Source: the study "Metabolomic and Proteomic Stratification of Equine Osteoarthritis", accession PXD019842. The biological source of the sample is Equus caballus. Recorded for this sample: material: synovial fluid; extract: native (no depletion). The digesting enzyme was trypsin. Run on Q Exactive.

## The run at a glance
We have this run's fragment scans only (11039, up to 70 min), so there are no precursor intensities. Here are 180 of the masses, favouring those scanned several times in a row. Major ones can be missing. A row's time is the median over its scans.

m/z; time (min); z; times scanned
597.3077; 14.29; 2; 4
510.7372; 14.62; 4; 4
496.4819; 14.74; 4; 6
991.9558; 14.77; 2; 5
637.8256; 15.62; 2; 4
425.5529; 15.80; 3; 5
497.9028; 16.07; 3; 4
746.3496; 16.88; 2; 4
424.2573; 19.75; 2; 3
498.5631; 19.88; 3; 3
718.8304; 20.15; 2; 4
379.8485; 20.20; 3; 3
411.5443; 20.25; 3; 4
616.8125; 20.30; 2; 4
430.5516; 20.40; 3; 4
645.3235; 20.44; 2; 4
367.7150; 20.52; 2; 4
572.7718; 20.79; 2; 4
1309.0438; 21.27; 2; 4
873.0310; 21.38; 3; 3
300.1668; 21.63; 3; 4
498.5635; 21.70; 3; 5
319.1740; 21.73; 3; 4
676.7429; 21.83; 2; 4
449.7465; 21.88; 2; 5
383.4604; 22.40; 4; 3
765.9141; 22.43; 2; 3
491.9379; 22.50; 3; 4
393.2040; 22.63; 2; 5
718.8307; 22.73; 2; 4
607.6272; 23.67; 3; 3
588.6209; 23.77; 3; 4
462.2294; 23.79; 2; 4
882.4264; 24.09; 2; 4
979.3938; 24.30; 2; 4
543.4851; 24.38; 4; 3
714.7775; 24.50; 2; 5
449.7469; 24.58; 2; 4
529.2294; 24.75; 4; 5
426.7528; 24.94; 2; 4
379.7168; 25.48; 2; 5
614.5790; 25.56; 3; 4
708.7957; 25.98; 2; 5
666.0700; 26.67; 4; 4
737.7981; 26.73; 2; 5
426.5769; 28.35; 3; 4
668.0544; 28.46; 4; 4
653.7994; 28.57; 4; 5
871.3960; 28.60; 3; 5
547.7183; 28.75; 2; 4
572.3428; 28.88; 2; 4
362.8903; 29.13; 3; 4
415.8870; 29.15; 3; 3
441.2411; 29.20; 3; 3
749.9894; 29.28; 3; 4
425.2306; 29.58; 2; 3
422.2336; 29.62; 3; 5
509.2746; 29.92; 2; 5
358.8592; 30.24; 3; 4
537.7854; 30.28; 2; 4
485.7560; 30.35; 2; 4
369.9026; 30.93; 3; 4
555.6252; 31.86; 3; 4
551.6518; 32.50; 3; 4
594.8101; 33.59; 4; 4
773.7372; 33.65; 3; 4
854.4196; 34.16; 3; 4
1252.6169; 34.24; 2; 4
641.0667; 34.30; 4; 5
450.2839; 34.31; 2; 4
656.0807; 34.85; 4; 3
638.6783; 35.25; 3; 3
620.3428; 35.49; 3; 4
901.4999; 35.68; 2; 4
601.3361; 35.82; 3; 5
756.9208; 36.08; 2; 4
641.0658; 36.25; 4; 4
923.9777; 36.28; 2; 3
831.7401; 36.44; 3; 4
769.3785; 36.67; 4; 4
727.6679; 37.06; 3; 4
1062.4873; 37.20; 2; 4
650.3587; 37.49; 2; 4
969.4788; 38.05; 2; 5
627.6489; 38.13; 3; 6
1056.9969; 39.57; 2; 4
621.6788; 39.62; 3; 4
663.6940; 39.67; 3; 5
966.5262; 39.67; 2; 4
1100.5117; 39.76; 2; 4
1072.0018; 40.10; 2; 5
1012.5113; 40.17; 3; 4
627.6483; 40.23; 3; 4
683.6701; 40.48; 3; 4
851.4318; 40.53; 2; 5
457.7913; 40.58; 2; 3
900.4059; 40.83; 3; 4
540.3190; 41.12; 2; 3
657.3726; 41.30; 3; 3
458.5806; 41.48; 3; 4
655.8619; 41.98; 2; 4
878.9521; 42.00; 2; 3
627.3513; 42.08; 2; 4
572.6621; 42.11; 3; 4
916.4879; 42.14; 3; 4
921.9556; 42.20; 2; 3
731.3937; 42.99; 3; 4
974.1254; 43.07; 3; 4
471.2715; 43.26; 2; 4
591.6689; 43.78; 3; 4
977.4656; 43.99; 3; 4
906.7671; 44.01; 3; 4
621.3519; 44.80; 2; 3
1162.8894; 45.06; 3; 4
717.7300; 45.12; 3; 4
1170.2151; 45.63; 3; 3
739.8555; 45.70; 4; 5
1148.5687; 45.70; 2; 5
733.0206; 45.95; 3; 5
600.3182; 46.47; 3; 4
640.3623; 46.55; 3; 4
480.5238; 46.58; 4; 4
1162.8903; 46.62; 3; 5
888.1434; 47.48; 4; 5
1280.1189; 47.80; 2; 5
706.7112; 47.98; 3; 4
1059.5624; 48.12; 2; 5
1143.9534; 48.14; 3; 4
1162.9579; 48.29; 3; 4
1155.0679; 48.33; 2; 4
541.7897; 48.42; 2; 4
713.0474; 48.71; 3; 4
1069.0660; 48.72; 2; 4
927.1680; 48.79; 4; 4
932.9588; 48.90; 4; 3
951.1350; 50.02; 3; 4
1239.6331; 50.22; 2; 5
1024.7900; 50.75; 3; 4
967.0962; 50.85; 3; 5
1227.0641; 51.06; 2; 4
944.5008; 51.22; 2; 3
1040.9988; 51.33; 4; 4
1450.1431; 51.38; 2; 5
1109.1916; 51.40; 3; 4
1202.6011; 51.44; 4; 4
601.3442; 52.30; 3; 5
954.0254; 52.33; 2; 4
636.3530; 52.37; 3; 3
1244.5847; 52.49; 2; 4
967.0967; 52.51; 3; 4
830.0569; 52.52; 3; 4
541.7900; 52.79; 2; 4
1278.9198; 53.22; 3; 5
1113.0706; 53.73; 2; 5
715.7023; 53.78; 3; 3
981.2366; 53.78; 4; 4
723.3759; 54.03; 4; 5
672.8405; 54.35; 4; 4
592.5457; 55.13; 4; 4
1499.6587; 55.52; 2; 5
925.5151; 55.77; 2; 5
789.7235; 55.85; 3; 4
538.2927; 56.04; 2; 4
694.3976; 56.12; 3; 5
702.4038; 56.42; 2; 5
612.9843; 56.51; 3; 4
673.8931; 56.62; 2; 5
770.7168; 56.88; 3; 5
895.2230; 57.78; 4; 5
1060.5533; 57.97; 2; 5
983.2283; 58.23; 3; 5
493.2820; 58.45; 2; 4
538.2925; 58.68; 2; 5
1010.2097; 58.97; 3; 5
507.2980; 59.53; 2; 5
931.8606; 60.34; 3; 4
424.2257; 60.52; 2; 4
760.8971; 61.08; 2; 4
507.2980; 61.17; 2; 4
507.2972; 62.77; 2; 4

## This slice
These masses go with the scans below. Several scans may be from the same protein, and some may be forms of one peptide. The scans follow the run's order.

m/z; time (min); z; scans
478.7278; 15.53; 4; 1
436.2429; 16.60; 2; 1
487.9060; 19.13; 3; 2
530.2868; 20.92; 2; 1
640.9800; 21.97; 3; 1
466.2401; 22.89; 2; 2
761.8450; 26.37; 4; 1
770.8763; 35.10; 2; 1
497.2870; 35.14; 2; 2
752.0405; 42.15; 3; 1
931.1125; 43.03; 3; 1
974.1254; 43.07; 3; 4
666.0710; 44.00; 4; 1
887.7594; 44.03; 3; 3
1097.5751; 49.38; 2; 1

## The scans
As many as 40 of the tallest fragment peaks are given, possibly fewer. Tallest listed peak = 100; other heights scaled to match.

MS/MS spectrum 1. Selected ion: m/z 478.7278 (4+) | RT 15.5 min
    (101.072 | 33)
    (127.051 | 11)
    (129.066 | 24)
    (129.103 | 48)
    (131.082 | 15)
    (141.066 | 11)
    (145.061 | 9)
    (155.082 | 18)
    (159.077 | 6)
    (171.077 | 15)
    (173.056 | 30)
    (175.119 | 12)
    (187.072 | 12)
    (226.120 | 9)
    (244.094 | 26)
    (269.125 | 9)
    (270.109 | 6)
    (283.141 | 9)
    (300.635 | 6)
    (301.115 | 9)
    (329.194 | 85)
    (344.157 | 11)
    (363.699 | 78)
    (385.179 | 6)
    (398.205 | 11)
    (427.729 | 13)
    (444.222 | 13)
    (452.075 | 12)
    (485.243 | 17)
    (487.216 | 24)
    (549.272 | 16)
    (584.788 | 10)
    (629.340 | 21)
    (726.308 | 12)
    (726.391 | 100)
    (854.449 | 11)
Potential peptides:
1. GDKGEP[+15.9949]GSAGADGAPGKDGPR (75%)
Peak labels: 101.072 is int AG-CO, 129.066 is int AG, 131.082 is int SA-CO, 141.066 is int SA-H2O, 145.061 is a2, 155.082 is int PG, 159.077 is int SA, 171.077 is b4-NH3^2+, 173.056 is b2, 175.119 is y1, 187.072 is int GE, 226.120 is int GAP, 244.094 is int GAD, 270.109 is int DGP, 283.141 is b3-H2O, 300.635 is b6^2+, 301.115 is int GADG, 329.194 is y3, 363.699 is y7^2+, 398.205 is int PGKD, 427.729 is y9^2+, 444.222 is y4, 485.243 is y10^2+, 487.216 is b5, 549.272 is y12^2+, 584.788 is y13^2+, 629.340 is y6, 726.308 is b8-H2O, 726.391 is y7, 854.449 is y9

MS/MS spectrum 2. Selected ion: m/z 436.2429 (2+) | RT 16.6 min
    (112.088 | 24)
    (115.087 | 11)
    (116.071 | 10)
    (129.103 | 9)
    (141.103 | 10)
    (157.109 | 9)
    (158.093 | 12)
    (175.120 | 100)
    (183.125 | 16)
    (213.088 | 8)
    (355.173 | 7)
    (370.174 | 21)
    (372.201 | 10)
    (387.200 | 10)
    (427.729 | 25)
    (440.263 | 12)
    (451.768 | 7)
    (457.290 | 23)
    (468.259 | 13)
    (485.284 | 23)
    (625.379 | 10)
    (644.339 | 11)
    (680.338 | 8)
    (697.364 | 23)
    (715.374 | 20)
Potential peptides:
1. RASGIPDR (99%)
Peak labels: 112.088 is R-NH3 immonium, 157.109 is y1-H2O, 158.093 is y1-NH3, 175.120 is y1, 213.088 is int PD, 355.173 is b4-NH3, 370.174 is y3-NH3, 372.201 is b4, 387.200 is y3, 427.729 is p-NH3^2+, 457.290 is a5, 468.259 is b5-NH3, 485.284 is b5, 644.339 is y6, 680.338 is b7-NH3, 697.364 is b7, 715.374 is y7

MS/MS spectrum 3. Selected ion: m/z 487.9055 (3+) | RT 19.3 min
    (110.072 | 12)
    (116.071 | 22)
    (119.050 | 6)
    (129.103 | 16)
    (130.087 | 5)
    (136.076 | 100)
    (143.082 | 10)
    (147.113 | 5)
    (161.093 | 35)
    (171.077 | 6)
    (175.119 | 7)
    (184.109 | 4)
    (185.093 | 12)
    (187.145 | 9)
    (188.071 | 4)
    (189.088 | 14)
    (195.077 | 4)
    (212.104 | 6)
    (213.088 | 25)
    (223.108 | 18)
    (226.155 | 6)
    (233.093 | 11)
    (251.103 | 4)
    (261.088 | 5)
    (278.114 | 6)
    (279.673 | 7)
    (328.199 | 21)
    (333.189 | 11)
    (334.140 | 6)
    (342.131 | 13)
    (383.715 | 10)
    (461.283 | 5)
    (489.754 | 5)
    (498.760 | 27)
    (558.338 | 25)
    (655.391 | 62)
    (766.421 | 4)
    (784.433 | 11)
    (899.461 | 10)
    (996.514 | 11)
Potential peptides:
1. TSYNPDEPPKTGR (99%)
Peak labels: 136.076 is Y immonium, 161.093 is a2, 171.077 is b2-H2O, 175.119 is y1, 184.109 is int NP-CO, 185.093 is int PD-CO, 189.088 is b2, 212.104 is int NP, 213.088 is int PD, 223.108 is int SY-CO, 226.155 is int PK, 233.093 is int SY-H2O, 251.103 is int SY, 278.114 is int YN, 279.673 is y5^2+, 328.199 is y6^2+, 333.189 is y3, 334.140 is b3-H2O, 342.131 is int PDE, 383.715 is y7-H2O^2+, 461.283 is y4, 489.754 is y9-H2O^2+, 498.760 is y9^2+, 558.338 is y5, 655.391 is y6, 766.421 is y7-H2O, 784.433 is y7, 899.461 is y8, 996.514 is y9

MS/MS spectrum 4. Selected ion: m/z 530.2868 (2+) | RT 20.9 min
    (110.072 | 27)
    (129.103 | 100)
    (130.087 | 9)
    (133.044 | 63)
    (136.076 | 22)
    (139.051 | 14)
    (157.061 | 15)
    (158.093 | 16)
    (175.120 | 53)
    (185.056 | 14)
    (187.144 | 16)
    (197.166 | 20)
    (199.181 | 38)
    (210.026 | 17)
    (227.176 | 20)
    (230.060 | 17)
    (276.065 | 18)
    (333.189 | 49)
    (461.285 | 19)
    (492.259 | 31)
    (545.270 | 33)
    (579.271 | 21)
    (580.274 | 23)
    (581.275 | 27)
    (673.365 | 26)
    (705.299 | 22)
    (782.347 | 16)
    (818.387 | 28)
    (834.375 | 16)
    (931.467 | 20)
Potential peptides:
1. KLLC[+57.0215]PDGTR (99%)
Peak labels: 133.044 is C(cam) immonium, 158.093 is y1-NH3, 175.120 is y1, 333.189 is y3, 545.270 is y5, 705.299 is y6, 818.387 is y7, 931.467 is y8

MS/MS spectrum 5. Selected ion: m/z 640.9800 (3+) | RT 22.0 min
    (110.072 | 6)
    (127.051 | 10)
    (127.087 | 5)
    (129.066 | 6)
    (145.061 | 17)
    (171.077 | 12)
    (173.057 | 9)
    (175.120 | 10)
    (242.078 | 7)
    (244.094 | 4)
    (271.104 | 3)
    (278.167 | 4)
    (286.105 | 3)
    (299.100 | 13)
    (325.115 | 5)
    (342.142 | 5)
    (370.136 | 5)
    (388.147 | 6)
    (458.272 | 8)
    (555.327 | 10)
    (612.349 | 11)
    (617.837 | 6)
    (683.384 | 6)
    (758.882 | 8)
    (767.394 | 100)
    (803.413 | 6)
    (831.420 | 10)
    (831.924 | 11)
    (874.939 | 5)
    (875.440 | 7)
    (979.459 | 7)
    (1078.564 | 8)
Potential peptides:
1. GDSGAP[+15.9949]GERGPP[+15.9949]GAAGPP[+15.9949]GLR (70%)
Peak labels: 129.066 is int GA, 145.061 is a2, 171.077 is int P[+15.9949]G, 173.057 is b2, 175.120 is y1, 242.078 is b3-H2O, 278.167 is y5^2+, 299.100 is b4-H2O, 370.136 is b5-H2O, 388.147 is b5, 458.272 is y4, 555.327 is y5, 612.349 is y6, 617.837 is y13^2+, 683.384 is y7, 758.882 is y16-NH3^2+, 767.394 is y16^2+, 831.420 is y18^2+, 831.924 is y18^2+ iso1, 874.939 is y19^2+, 875.440 is y19^2+ iso1, 1078.564 is y12

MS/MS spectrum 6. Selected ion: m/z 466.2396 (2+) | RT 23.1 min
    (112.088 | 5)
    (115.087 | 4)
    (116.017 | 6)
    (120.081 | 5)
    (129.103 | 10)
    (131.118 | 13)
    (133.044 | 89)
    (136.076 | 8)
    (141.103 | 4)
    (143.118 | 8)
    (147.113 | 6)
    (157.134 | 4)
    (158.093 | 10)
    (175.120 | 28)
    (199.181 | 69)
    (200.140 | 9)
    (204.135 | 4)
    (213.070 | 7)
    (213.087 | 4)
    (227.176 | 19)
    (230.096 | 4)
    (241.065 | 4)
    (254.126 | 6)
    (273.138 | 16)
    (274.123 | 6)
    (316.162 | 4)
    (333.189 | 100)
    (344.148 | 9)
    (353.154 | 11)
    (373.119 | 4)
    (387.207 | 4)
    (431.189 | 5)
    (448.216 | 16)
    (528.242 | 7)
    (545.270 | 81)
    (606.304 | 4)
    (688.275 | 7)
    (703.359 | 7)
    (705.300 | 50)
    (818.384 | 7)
Relative to scan 4, this peptide measures about 128.09 Da lighter. Recurring here: that scan's y1, y3, y5, y6 and y7.
Potential peptides:
1. LLC[+57.0215]PDGTR (99%)
Peak labels: 112.088 is R-NH3 immonium, 133.044 is C(cam) immonium, 158.093 is y1-NH3, 175.120 is y1, 199.181 is a2, 213.087 is int PD, 227.176 is b2, 273.138 is y5^2+, 274.123 is int LC[+57.0215], 316.162 is y3-NH3, 333.189 is y3, 344.148 is y6-H2O^2+, 353.154 is y6^2+, 373.119 is int C[+57.0215]PD, 387.207 is b3, 431.189 is y4-NH3, 448.216 is y4, 528.242 is y5-NH3, 545.270 is y5, 688.275 is y6-NH3, 705.300 is y6, 818.384 is y7

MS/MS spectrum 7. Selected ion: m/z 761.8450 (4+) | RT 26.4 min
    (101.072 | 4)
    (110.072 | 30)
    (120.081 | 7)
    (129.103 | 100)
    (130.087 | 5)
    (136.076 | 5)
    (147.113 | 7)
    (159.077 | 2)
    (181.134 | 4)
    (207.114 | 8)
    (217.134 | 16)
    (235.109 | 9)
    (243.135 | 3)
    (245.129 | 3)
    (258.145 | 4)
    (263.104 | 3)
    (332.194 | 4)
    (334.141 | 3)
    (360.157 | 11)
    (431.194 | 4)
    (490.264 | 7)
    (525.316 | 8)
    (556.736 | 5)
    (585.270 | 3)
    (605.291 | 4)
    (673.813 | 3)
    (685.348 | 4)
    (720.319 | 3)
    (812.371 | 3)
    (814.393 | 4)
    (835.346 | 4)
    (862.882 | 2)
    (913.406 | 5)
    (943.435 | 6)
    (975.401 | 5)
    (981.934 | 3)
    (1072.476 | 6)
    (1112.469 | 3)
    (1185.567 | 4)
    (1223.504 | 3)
Potential peptides: none found

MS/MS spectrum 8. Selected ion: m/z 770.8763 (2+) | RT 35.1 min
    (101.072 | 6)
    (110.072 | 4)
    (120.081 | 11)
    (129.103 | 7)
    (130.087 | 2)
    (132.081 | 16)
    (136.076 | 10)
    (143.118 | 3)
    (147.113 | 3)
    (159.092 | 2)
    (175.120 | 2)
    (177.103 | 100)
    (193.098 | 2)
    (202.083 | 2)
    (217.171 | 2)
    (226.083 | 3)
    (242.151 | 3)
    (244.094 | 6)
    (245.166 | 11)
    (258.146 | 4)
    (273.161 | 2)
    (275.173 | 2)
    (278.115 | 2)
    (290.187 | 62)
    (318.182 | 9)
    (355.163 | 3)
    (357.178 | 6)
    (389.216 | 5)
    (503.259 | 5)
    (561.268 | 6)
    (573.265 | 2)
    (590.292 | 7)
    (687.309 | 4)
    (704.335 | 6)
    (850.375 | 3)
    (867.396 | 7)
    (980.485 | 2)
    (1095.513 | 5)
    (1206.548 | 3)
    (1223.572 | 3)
Potential peptides:
1. [+57.0215]-FLQDIYNSNNQK (70%)
Peak labels: 101.072 is Q immonium, 120.081 is F immonium, 129.103 is y1-H2O, 130.087 is y1-NH3, 136.076 is Y immonium, 147.113 is y1, 177.103 is a1, 202.083 is int NS, 242.151 is int LQ, 244.094 is int QD, 258.146 is y2-NH3, 275.173 is y2, 278.115 is int YN, 290.187 is a2, 318.182 is b2, 357.178 is int LQD, 389.216 is y3, 503.259 is y4, 561.268 is b4, 573.265 is y5-NH3, 590.292 is y5, 687.309 is y6-NH3, 704.335 is y6, 850.375 is y7-NH3, 867.396 is y7, 980.485 is y8, 1095.513 is y9, 1206.548 is y10-NH3, 1223.572 is y10

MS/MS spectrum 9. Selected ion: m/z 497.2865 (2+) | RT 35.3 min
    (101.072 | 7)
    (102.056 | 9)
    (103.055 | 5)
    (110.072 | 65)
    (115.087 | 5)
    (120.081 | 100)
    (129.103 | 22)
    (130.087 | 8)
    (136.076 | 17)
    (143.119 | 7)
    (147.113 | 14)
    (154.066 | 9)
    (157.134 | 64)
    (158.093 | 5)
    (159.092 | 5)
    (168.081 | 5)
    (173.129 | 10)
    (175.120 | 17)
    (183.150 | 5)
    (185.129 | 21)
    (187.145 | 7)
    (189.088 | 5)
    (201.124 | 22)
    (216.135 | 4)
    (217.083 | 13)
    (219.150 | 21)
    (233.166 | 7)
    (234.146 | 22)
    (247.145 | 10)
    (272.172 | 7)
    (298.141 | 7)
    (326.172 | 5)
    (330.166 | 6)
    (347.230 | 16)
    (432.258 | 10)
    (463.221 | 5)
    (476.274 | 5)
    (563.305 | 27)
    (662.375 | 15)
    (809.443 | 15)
Potential peptides:
1. ALFVSELSK (99%)
Peak labels: 102.056 is E immonium, 120.081 is F immonium, 129.103 is y1-H2O, 130.087 is y1-NH3, 147.113 is y1, 157.134 is a2, 173.129 is int LS-CO, 185.129 is b2, 189.088 is int SE-CO, 201.124 is int LS, 216.135 is y2-H2O, 217.083 is int SE, 219.150 is int FV-CO, 234.146 is y2, 247.145 is int FV, 330.166 is int SEL, 347.230 is y3, 463.221 is int FVSE, 476.274 is y4, 563.305 is y5, 662.375 is y6, 809.443 is y7

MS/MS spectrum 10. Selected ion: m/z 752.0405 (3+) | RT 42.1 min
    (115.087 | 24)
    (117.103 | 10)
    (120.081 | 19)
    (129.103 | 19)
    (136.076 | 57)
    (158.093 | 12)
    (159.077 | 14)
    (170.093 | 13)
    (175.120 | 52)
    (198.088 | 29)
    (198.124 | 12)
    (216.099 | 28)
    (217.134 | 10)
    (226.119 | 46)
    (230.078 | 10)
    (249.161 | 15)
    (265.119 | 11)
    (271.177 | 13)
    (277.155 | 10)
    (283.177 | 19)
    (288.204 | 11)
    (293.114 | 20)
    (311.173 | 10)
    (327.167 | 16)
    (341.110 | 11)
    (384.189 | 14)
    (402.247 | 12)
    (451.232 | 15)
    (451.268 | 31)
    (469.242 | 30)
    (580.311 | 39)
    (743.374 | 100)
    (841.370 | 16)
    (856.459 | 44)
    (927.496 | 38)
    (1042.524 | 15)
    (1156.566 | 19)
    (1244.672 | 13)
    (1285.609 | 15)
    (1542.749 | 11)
Potential peptides:
1. GGTLGTPQTGVENDALYEYLR (99%)
Peak labels: 136.076 is Y immonium, 158.093 is y1-NH3, 159.077 is int GT, 175.120 is y1, 198.088 is b3-H2O, 198.124 is int PQ-CO, 216.099 is b3, 226.119 is int PQ, 230.078 is int ND, 249.161 is int LY-CO, 265.119 is int YE-CO, 271.177 is y2-NH3, 277.155 is int LY, 288.204 is y2, 293.114 is int YE, 311.173 is b4-H2O, 327.167 is int TPQ, 384.189 is int GTPQ, 451.268 is y3, 469.242 is b6-H2O, 580.311 is y4, 743.374 is y5, 856.459 is y6, 927.496 is y7, 1042.524 is y8, 1156.566 is y9, 1285.609 is y10, 1542.749 is y13

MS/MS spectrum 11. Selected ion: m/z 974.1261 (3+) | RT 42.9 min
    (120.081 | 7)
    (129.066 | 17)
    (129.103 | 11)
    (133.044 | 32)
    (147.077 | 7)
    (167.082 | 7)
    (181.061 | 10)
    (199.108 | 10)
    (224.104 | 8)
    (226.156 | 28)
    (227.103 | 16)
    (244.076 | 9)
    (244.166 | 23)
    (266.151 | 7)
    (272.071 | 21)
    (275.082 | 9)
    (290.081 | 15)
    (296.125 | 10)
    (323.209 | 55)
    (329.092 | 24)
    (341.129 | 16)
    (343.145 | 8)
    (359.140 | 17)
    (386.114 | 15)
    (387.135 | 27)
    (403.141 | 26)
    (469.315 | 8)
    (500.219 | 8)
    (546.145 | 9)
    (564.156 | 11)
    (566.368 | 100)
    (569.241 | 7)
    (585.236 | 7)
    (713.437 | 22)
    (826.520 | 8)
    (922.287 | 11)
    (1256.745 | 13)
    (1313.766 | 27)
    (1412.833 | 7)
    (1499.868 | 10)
Potential peptides:
1. EC[+57.0215]GGC[+57.0215]PTC[+57.0215]PEC[+57.0215]LSVGPSVFIFPPKPK (90%)
Peak labels: 120.081 is F immonium, 129.103 is y1-H2O, 133.044 is C(cam) immonium, 199.108 is int PT, 226.156 is y2-H2O, 227.103 is int PE, 244.166 is y2, 272.071 is b2-H2O, 275.082 is int C[+57.0215]GG, 290.081 is b2, 323.209 is int PPK, 329.092 is b3-H2O, 341.129 is int C[+57.0215]PT-H2O, 359.140 is int C[+57.0215]PT, 386.114 is b4-H2O, 387.135 is int C[+57.0215]PE, 469.315 is y4, 500.219 is int PEC[+57.0215]L, 546.145 is b5-H2O, 564.156 is b5, 566.368 is y5, 585.236 is int PTC[+57.0215]PE, 713.437 is y6, 826.520 is y7, 922.287 is b8, 1256.745 is y11, 1313.766 is y12, 1412.833 is y13, 1499.868 is y14

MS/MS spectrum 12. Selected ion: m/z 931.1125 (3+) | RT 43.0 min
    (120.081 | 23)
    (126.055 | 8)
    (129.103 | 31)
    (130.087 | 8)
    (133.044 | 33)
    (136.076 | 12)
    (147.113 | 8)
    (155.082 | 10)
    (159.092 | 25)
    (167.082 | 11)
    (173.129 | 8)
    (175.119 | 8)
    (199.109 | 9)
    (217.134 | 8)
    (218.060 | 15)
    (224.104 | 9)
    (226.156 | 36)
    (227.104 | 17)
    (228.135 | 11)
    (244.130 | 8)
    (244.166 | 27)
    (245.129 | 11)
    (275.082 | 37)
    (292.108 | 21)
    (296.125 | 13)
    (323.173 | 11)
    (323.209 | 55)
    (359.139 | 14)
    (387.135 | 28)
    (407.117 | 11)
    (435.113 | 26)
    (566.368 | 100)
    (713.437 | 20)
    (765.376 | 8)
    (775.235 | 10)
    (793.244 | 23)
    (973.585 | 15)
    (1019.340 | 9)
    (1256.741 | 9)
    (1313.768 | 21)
Compared with scan 11, this peptide measures about 129.04 Da lighter. The peaks in common include scan 11's y2, y5, y6, y11 and y12. Moved by the same mass: scan 11's b5 to 435.113 (b4 here), b8 to 793.244 (b7 here).
Potential peptides:
1. C[+57.0215]GGC[+57.0215]PTC[+57.0215]PEC[+57.0215]LSVGPSVFIFPPKPK (99%)
Peak labels: 120.081 is F immonium, 129.103 is y1-H2O, 130.087 is y1-NH3, 133.044 is a1, 147.113 is y1, 155.082 is int GP, 199.109 is int PT, 217.134 is int FP-CO, 218.060 is b2, 226.156 is y2-H2O, 227.104 is int PE, 244.130 is int SVG, 244.166 is y2, 245.129 is int FP, 275.082 is b3, 323.209 is int PPK, 359.139 is int C[+57.0215]PT, 387.135 is int C[+57.0215]PE, 407.117 is a4, 435.113 is b4, 566.368 is y5, 713.437 is y6, 775.235 is b7-H2O, 793.244 is b7, 973.585 is y8, 1019.340 is b9, 1256.741 is y11, 1313.768 is y12

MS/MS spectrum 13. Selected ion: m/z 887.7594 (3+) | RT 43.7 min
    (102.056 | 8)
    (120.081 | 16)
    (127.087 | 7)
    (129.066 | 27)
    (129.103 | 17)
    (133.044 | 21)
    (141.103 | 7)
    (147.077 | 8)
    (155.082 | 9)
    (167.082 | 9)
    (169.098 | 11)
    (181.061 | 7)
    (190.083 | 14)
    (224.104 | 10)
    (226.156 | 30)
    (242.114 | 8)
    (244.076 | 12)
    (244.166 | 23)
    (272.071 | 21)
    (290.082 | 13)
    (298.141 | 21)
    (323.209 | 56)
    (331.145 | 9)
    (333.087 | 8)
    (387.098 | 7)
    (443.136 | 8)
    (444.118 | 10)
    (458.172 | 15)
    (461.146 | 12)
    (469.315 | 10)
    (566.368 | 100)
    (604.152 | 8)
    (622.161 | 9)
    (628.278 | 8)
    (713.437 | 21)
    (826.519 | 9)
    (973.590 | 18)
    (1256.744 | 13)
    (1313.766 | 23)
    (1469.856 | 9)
Potential peptides:
1. EC[+57.0215]N[+0.9840]GC[+57.0215]PAEC[+57.0215]LGVGPSVFIFPPKPK (85%)
Peak labels: 102.056 is a1, 120.081 is F immonium, 127.087 is int GP-CO, 129.103 is y1-H2O, 133.044 is C(cam) immonium, 141.103 is int PA-CO, 155.082 is int GP, 169.098 is int PA, 224.104 is int GPS-H2O, 226.156 is y2-H2O, 242.114 is int GPS, 244.166 is y2, 272.071 is b2-H2O, 290.082 is b2, 298.141 is int PAE, 323.209 is int PPK, 331.145 is int C[+57.0215]LG, 333.087 is int C[+57.0215]N[+0.9840]G, 387.098 is b3-H2O, 444.118 is b4-H2O, 458.172 is int C[+57.0215]PAE, 469.315 is y4, 566.368 is y5, 604.152 is b5-H2O, 622.161 is b5, 628.278 is int PAEC[+57.0215]LG, 713.437 is y6, 826.519 is y7, 973.590 is y8, 1256.744 is y11, 1313.766 is y12, 1469.856 is y14

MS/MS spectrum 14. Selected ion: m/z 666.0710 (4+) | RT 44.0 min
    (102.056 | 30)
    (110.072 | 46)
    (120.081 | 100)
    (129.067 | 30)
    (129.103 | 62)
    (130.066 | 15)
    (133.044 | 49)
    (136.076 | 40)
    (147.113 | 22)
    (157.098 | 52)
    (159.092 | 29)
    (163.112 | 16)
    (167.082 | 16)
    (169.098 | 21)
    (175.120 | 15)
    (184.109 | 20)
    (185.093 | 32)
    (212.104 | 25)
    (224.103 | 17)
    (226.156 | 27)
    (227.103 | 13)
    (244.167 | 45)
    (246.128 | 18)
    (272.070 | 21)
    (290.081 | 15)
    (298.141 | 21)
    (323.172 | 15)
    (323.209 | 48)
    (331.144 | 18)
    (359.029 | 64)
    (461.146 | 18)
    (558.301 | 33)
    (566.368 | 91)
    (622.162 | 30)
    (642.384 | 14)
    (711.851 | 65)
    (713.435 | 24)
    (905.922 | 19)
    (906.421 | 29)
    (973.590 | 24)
The same neutral mass as scan 13, at another charge and at about the same time. Recurring here: scan 13's b2, b5, y2, y5, y6 and y8.
Potential peptides:
1. EC[+57.0215]N[+0.9840]GC[+57.0215]PAEC[+57.0215]LGVGPSVFIFPPKPK (90%)
Peak labels: 102.056 is a1, 120.081 is F immonium, 129.103 is y1-H2O, 133.044 is C(cam) immonium, 147.113 is y1, 226.156 is y2-H2O, 244.167 is y2, 272.070 is b2-H2O, 290.081 is b2, 298.141 is int PAE, 323.209 is int PPK, 331.144 is int C[+57.0215]LG, 566.368 is y5, 622.162 is b5, 713.435 is y6, 973.590 is y8

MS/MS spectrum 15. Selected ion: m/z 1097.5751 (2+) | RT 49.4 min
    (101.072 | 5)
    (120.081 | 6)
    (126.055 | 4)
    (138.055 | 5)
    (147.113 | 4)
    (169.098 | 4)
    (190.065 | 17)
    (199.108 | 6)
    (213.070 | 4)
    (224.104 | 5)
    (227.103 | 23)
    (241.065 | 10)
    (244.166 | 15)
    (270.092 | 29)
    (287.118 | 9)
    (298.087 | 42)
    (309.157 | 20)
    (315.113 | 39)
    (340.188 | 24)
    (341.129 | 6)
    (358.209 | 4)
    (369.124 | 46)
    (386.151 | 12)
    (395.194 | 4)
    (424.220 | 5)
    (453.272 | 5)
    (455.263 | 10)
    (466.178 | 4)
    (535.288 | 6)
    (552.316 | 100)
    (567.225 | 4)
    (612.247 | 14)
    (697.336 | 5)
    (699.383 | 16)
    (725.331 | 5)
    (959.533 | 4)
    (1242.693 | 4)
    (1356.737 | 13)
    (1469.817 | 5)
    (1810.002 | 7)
Potential peptides:
1. [+57.0215]-C[+57.0215]PAPELLGGPSVFIFPPNPK (65%)
Peak labels: 120.081 is F immonium, 147.113 is y1, 169.098 is int PA, 190.065 is a1, 199.108 is int PE-CO, 227.103 is int PE, 244.166 is y2, 287.118 is a2, 309.157 is int PPN, 315.113 is b2, 340.188 is int PEL, 358.209 is y3, 386.151 is b3, 395.194 is int PAPE, 453.272 is int PELL, 455.263 is y4, 535.288 is y5-NH3, 552.316 is y5, 612.247 is b5, 697.336 is a6, 699.383 is y6, 725.331 is b6, 959.533 is y8, 1242.693 is y11, 1356.737 is y13, 1469.817 is y14

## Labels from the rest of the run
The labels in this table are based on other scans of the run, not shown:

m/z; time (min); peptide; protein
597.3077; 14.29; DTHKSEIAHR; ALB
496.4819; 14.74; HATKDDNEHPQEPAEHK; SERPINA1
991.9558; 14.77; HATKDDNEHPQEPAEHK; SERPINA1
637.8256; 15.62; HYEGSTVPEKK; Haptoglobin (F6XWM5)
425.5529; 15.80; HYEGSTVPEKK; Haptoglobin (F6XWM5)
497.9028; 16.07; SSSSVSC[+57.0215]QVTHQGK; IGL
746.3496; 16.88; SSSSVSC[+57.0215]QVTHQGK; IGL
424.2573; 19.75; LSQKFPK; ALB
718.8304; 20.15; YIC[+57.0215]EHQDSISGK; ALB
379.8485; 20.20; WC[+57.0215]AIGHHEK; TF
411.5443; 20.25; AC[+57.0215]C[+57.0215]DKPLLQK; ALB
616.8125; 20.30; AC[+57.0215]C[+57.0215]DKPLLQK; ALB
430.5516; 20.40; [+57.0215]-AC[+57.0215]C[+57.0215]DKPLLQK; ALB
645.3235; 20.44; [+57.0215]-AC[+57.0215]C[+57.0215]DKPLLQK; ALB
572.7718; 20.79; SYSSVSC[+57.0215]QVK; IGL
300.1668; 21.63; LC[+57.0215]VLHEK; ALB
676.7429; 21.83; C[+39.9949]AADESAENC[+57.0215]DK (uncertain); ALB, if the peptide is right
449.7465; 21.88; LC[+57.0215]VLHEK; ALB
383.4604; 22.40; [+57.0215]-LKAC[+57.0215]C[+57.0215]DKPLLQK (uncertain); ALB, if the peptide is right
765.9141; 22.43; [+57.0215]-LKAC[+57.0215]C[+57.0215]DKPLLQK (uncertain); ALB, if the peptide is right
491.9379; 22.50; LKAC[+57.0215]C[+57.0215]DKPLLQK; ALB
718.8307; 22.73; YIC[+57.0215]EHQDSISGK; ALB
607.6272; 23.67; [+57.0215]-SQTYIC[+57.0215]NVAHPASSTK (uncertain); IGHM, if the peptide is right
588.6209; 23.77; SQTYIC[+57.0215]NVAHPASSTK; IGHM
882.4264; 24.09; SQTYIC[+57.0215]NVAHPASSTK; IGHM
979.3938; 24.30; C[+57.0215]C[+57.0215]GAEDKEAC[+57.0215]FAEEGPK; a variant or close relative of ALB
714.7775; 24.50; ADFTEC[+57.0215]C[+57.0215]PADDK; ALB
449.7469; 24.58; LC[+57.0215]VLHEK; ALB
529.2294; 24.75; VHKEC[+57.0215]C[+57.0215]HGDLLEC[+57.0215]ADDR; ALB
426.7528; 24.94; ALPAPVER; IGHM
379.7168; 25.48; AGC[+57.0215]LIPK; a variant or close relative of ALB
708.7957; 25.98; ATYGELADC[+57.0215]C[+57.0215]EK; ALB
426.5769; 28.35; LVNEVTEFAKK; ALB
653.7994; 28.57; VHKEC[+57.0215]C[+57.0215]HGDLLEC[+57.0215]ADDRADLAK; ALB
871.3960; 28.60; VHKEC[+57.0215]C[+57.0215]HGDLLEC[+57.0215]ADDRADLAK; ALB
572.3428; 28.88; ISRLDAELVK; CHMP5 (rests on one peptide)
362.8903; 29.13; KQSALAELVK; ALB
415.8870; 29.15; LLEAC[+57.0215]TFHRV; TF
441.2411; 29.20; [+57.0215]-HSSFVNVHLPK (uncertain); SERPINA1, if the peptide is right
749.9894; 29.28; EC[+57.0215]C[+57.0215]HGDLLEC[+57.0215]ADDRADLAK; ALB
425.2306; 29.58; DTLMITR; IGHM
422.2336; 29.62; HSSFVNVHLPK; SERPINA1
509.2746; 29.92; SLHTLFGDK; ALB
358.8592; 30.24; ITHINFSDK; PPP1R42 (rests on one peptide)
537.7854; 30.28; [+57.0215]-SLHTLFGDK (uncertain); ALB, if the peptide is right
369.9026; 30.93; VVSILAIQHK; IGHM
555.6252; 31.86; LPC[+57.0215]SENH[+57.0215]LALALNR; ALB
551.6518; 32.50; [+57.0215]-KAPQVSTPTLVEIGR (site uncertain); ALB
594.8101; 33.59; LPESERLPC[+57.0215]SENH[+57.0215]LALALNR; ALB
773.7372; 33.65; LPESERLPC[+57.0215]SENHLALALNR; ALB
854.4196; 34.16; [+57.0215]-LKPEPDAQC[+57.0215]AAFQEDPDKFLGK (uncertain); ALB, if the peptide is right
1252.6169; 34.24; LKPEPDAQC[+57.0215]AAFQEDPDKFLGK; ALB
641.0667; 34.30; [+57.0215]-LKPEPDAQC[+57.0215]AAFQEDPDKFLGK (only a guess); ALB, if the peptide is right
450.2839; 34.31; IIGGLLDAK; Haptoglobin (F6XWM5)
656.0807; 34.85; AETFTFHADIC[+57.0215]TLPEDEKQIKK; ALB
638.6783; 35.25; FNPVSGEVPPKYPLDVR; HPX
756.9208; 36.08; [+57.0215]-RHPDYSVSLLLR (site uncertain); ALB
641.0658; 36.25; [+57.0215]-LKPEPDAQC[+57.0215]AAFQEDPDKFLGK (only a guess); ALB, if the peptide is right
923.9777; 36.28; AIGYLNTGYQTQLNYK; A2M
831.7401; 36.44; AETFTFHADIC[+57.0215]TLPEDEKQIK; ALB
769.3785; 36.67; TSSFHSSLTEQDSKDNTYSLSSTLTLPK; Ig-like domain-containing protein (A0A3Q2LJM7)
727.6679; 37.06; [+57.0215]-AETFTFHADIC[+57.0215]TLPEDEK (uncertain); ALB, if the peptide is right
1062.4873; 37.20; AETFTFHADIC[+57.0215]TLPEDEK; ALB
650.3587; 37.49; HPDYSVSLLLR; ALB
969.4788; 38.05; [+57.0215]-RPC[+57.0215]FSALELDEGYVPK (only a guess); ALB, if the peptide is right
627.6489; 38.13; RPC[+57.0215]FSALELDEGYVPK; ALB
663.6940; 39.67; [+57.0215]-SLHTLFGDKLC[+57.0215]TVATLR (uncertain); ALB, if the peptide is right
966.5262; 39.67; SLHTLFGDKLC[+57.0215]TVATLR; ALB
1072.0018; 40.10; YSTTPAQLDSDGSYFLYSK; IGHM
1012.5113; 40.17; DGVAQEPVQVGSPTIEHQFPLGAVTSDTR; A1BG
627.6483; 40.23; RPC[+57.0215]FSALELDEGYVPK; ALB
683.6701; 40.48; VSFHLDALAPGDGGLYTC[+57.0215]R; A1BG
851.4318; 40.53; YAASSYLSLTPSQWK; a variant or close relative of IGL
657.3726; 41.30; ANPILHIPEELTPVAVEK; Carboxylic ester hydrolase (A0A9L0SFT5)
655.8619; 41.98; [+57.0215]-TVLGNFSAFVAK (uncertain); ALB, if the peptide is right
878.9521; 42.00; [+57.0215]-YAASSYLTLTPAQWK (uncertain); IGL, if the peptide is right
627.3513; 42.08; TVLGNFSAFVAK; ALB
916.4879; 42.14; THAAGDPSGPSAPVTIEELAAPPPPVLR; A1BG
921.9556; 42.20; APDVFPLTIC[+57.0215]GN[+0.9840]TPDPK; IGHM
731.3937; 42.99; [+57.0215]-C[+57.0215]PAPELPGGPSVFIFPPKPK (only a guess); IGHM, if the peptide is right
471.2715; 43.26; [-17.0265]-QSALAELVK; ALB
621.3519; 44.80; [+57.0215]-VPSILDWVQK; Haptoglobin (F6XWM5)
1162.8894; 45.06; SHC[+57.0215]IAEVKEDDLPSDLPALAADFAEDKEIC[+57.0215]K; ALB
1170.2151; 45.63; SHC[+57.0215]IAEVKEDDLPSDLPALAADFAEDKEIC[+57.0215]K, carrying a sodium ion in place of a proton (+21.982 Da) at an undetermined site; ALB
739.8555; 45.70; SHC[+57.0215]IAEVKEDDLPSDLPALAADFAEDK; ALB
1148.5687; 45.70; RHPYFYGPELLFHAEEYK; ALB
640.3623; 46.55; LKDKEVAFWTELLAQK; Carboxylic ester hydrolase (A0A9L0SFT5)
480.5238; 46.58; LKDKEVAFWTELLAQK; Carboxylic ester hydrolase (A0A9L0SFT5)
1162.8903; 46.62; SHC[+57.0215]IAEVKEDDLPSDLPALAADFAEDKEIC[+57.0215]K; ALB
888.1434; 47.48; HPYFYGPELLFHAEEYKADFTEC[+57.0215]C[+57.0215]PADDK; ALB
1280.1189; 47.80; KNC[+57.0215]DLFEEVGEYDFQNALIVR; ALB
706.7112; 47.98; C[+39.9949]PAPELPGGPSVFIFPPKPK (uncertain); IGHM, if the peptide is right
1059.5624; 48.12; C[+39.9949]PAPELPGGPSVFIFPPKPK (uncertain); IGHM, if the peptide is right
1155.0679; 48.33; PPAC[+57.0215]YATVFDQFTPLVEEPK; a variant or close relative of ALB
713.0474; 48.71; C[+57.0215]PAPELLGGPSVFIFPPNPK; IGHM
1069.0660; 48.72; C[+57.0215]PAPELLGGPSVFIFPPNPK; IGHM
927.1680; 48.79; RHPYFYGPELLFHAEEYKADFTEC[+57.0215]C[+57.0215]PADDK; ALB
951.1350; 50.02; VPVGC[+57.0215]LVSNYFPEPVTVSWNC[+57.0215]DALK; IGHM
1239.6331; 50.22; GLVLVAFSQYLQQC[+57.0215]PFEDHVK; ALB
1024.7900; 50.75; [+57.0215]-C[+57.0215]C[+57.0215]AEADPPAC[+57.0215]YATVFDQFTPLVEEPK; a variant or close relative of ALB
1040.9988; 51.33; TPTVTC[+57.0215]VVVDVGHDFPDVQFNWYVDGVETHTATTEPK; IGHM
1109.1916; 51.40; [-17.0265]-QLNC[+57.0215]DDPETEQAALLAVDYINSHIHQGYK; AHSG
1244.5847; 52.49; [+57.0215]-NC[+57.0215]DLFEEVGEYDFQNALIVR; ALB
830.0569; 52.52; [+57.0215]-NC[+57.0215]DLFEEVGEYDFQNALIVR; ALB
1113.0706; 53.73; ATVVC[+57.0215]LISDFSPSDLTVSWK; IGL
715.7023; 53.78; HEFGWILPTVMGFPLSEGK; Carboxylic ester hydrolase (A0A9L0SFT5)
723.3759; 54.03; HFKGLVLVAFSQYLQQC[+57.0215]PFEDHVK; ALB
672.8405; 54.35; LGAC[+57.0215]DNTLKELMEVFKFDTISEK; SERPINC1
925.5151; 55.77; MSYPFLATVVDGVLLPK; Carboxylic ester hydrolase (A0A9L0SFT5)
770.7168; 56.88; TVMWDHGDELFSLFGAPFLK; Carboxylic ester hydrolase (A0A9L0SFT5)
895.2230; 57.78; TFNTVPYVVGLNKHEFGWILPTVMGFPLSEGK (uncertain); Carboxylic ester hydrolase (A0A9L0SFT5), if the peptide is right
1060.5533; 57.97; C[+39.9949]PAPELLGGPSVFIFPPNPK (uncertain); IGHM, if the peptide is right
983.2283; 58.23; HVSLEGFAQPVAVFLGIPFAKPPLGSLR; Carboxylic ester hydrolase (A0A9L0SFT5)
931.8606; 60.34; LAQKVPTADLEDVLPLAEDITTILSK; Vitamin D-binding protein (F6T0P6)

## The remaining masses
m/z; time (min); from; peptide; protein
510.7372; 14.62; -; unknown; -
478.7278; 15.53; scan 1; GDKGEP[+15.9949]GSAGADGAPGKDGPR (uncertain); COL3A1, if the peptide is right
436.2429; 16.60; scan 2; RASGIPDR; IGL
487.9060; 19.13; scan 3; TSYNPDEPPKTGR; FGG
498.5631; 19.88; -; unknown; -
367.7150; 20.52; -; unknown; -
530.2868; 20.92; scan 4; KLLC[+57.0215]PDGTR; TF
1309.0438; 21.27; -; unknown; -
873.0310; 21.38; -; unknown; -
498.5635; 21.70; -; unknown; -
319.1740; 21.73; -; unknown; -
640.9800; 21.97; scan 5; GDSGAP[+15.9949]GERGPP[+15.9949]GAAGPP[+15.9949]GLR (uncertain); COL3A1, if the peptide is right
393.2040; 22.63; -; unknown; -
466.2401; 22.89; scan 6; LLC[+57.0215]PDGTR; TF
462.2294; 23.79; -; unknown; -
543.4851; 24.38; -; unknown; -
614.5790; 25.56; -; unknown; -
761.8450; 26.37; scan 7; unknown; -
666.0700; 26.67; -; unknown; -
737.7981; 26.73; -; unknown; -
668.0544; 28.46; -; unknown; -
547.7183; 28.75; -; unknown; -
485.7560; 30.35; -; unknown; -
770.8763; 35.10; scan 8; [+57.0215]-FLQDIYNSNNQK (uncertain); FGG, if the peptide is right
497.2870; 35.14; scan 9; ALFVSELSK; CFB
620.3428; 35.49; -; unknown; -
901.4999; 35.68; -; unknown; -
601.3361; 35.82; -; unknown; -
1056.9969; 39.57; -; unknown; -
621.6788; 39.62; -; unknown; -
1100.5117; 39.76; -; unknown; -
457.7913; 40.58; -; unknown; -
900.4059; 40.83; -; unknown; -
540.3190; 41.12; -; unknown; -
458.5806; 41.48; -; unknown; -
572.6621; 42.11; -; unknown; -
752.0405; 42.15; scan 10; GGTLGTPQTGVENDALYEYLR; CLEC3B
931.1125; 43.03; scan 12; C[+57.0215]GGC[+57.0215]PTC[+57.0215]PEC[+57.0215]LSVGPSVFIFPPKPK; a variant or close relative of IGHM
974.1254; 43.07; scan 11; EC[+57.0215]GGC[+57.0215]PTC[+57.0215]PEC[+57.0215]LSVGPSVFIFPPKPK; a variant or close relative of IGHM
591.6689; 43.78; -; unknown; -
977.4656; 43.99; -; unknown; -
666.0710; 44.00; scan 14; EC[+57.0215]N[+0.9840]GC[+57.0215]PAEC[+57.0215]LGVGPSVFIFPPKPK; IGHM
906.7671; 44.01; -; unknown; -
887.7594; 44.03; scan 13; EC[+57.0215]N[+0.9840]GC[+57.0215]PAEC[+57.0215]LGVGPSVFIFPPKPK; IGHM
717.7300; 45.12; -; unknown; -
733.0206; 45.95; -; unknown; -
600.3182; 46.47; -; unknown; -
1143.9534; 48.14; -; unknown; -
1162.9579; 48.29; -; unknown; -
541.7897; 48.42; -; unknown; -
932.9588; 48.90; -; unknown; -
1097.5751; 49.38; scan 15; [+57.0215]-C[+57.0215]PAPELLGGPSVFIFPPNPK (uncertain); IGHM, if the peptide is right
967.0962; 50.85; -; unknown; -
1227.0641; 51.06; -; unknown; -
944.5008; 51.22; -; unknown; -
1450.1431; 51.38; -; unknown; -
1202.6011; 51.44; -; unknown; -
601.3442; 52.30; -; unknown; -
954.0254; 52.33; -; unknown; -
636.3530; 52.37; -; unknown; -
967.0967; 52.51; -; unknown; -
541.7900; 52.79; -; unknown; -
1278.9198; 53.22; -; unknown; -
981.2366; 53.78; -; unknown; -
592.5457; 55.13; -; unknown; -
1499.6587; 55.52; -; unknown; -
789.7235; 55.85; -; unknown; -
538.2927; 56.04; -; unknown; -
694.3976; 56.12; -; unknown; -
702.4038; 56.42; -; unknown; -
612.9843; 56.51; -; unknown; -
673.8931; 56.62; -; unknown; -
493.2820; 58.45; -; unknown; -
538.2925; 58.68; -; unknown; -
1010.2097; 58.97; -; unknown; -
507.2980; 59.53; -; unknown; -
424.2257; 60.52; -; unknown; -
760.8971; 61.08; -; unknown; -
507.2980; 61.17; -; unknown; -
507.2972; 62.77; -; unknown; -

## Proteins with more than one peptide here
- Scans 4 and 6: 2 peptides of Serotransferrin (TF, P27425). These scans cover residues 587-595 of its 706 residues.
- Scans 11, 12, 13 and 14: 3 peptides of Immunoglobulin heavy constant mu (IGHM, A0A5F5PLA4) or of its close relatives.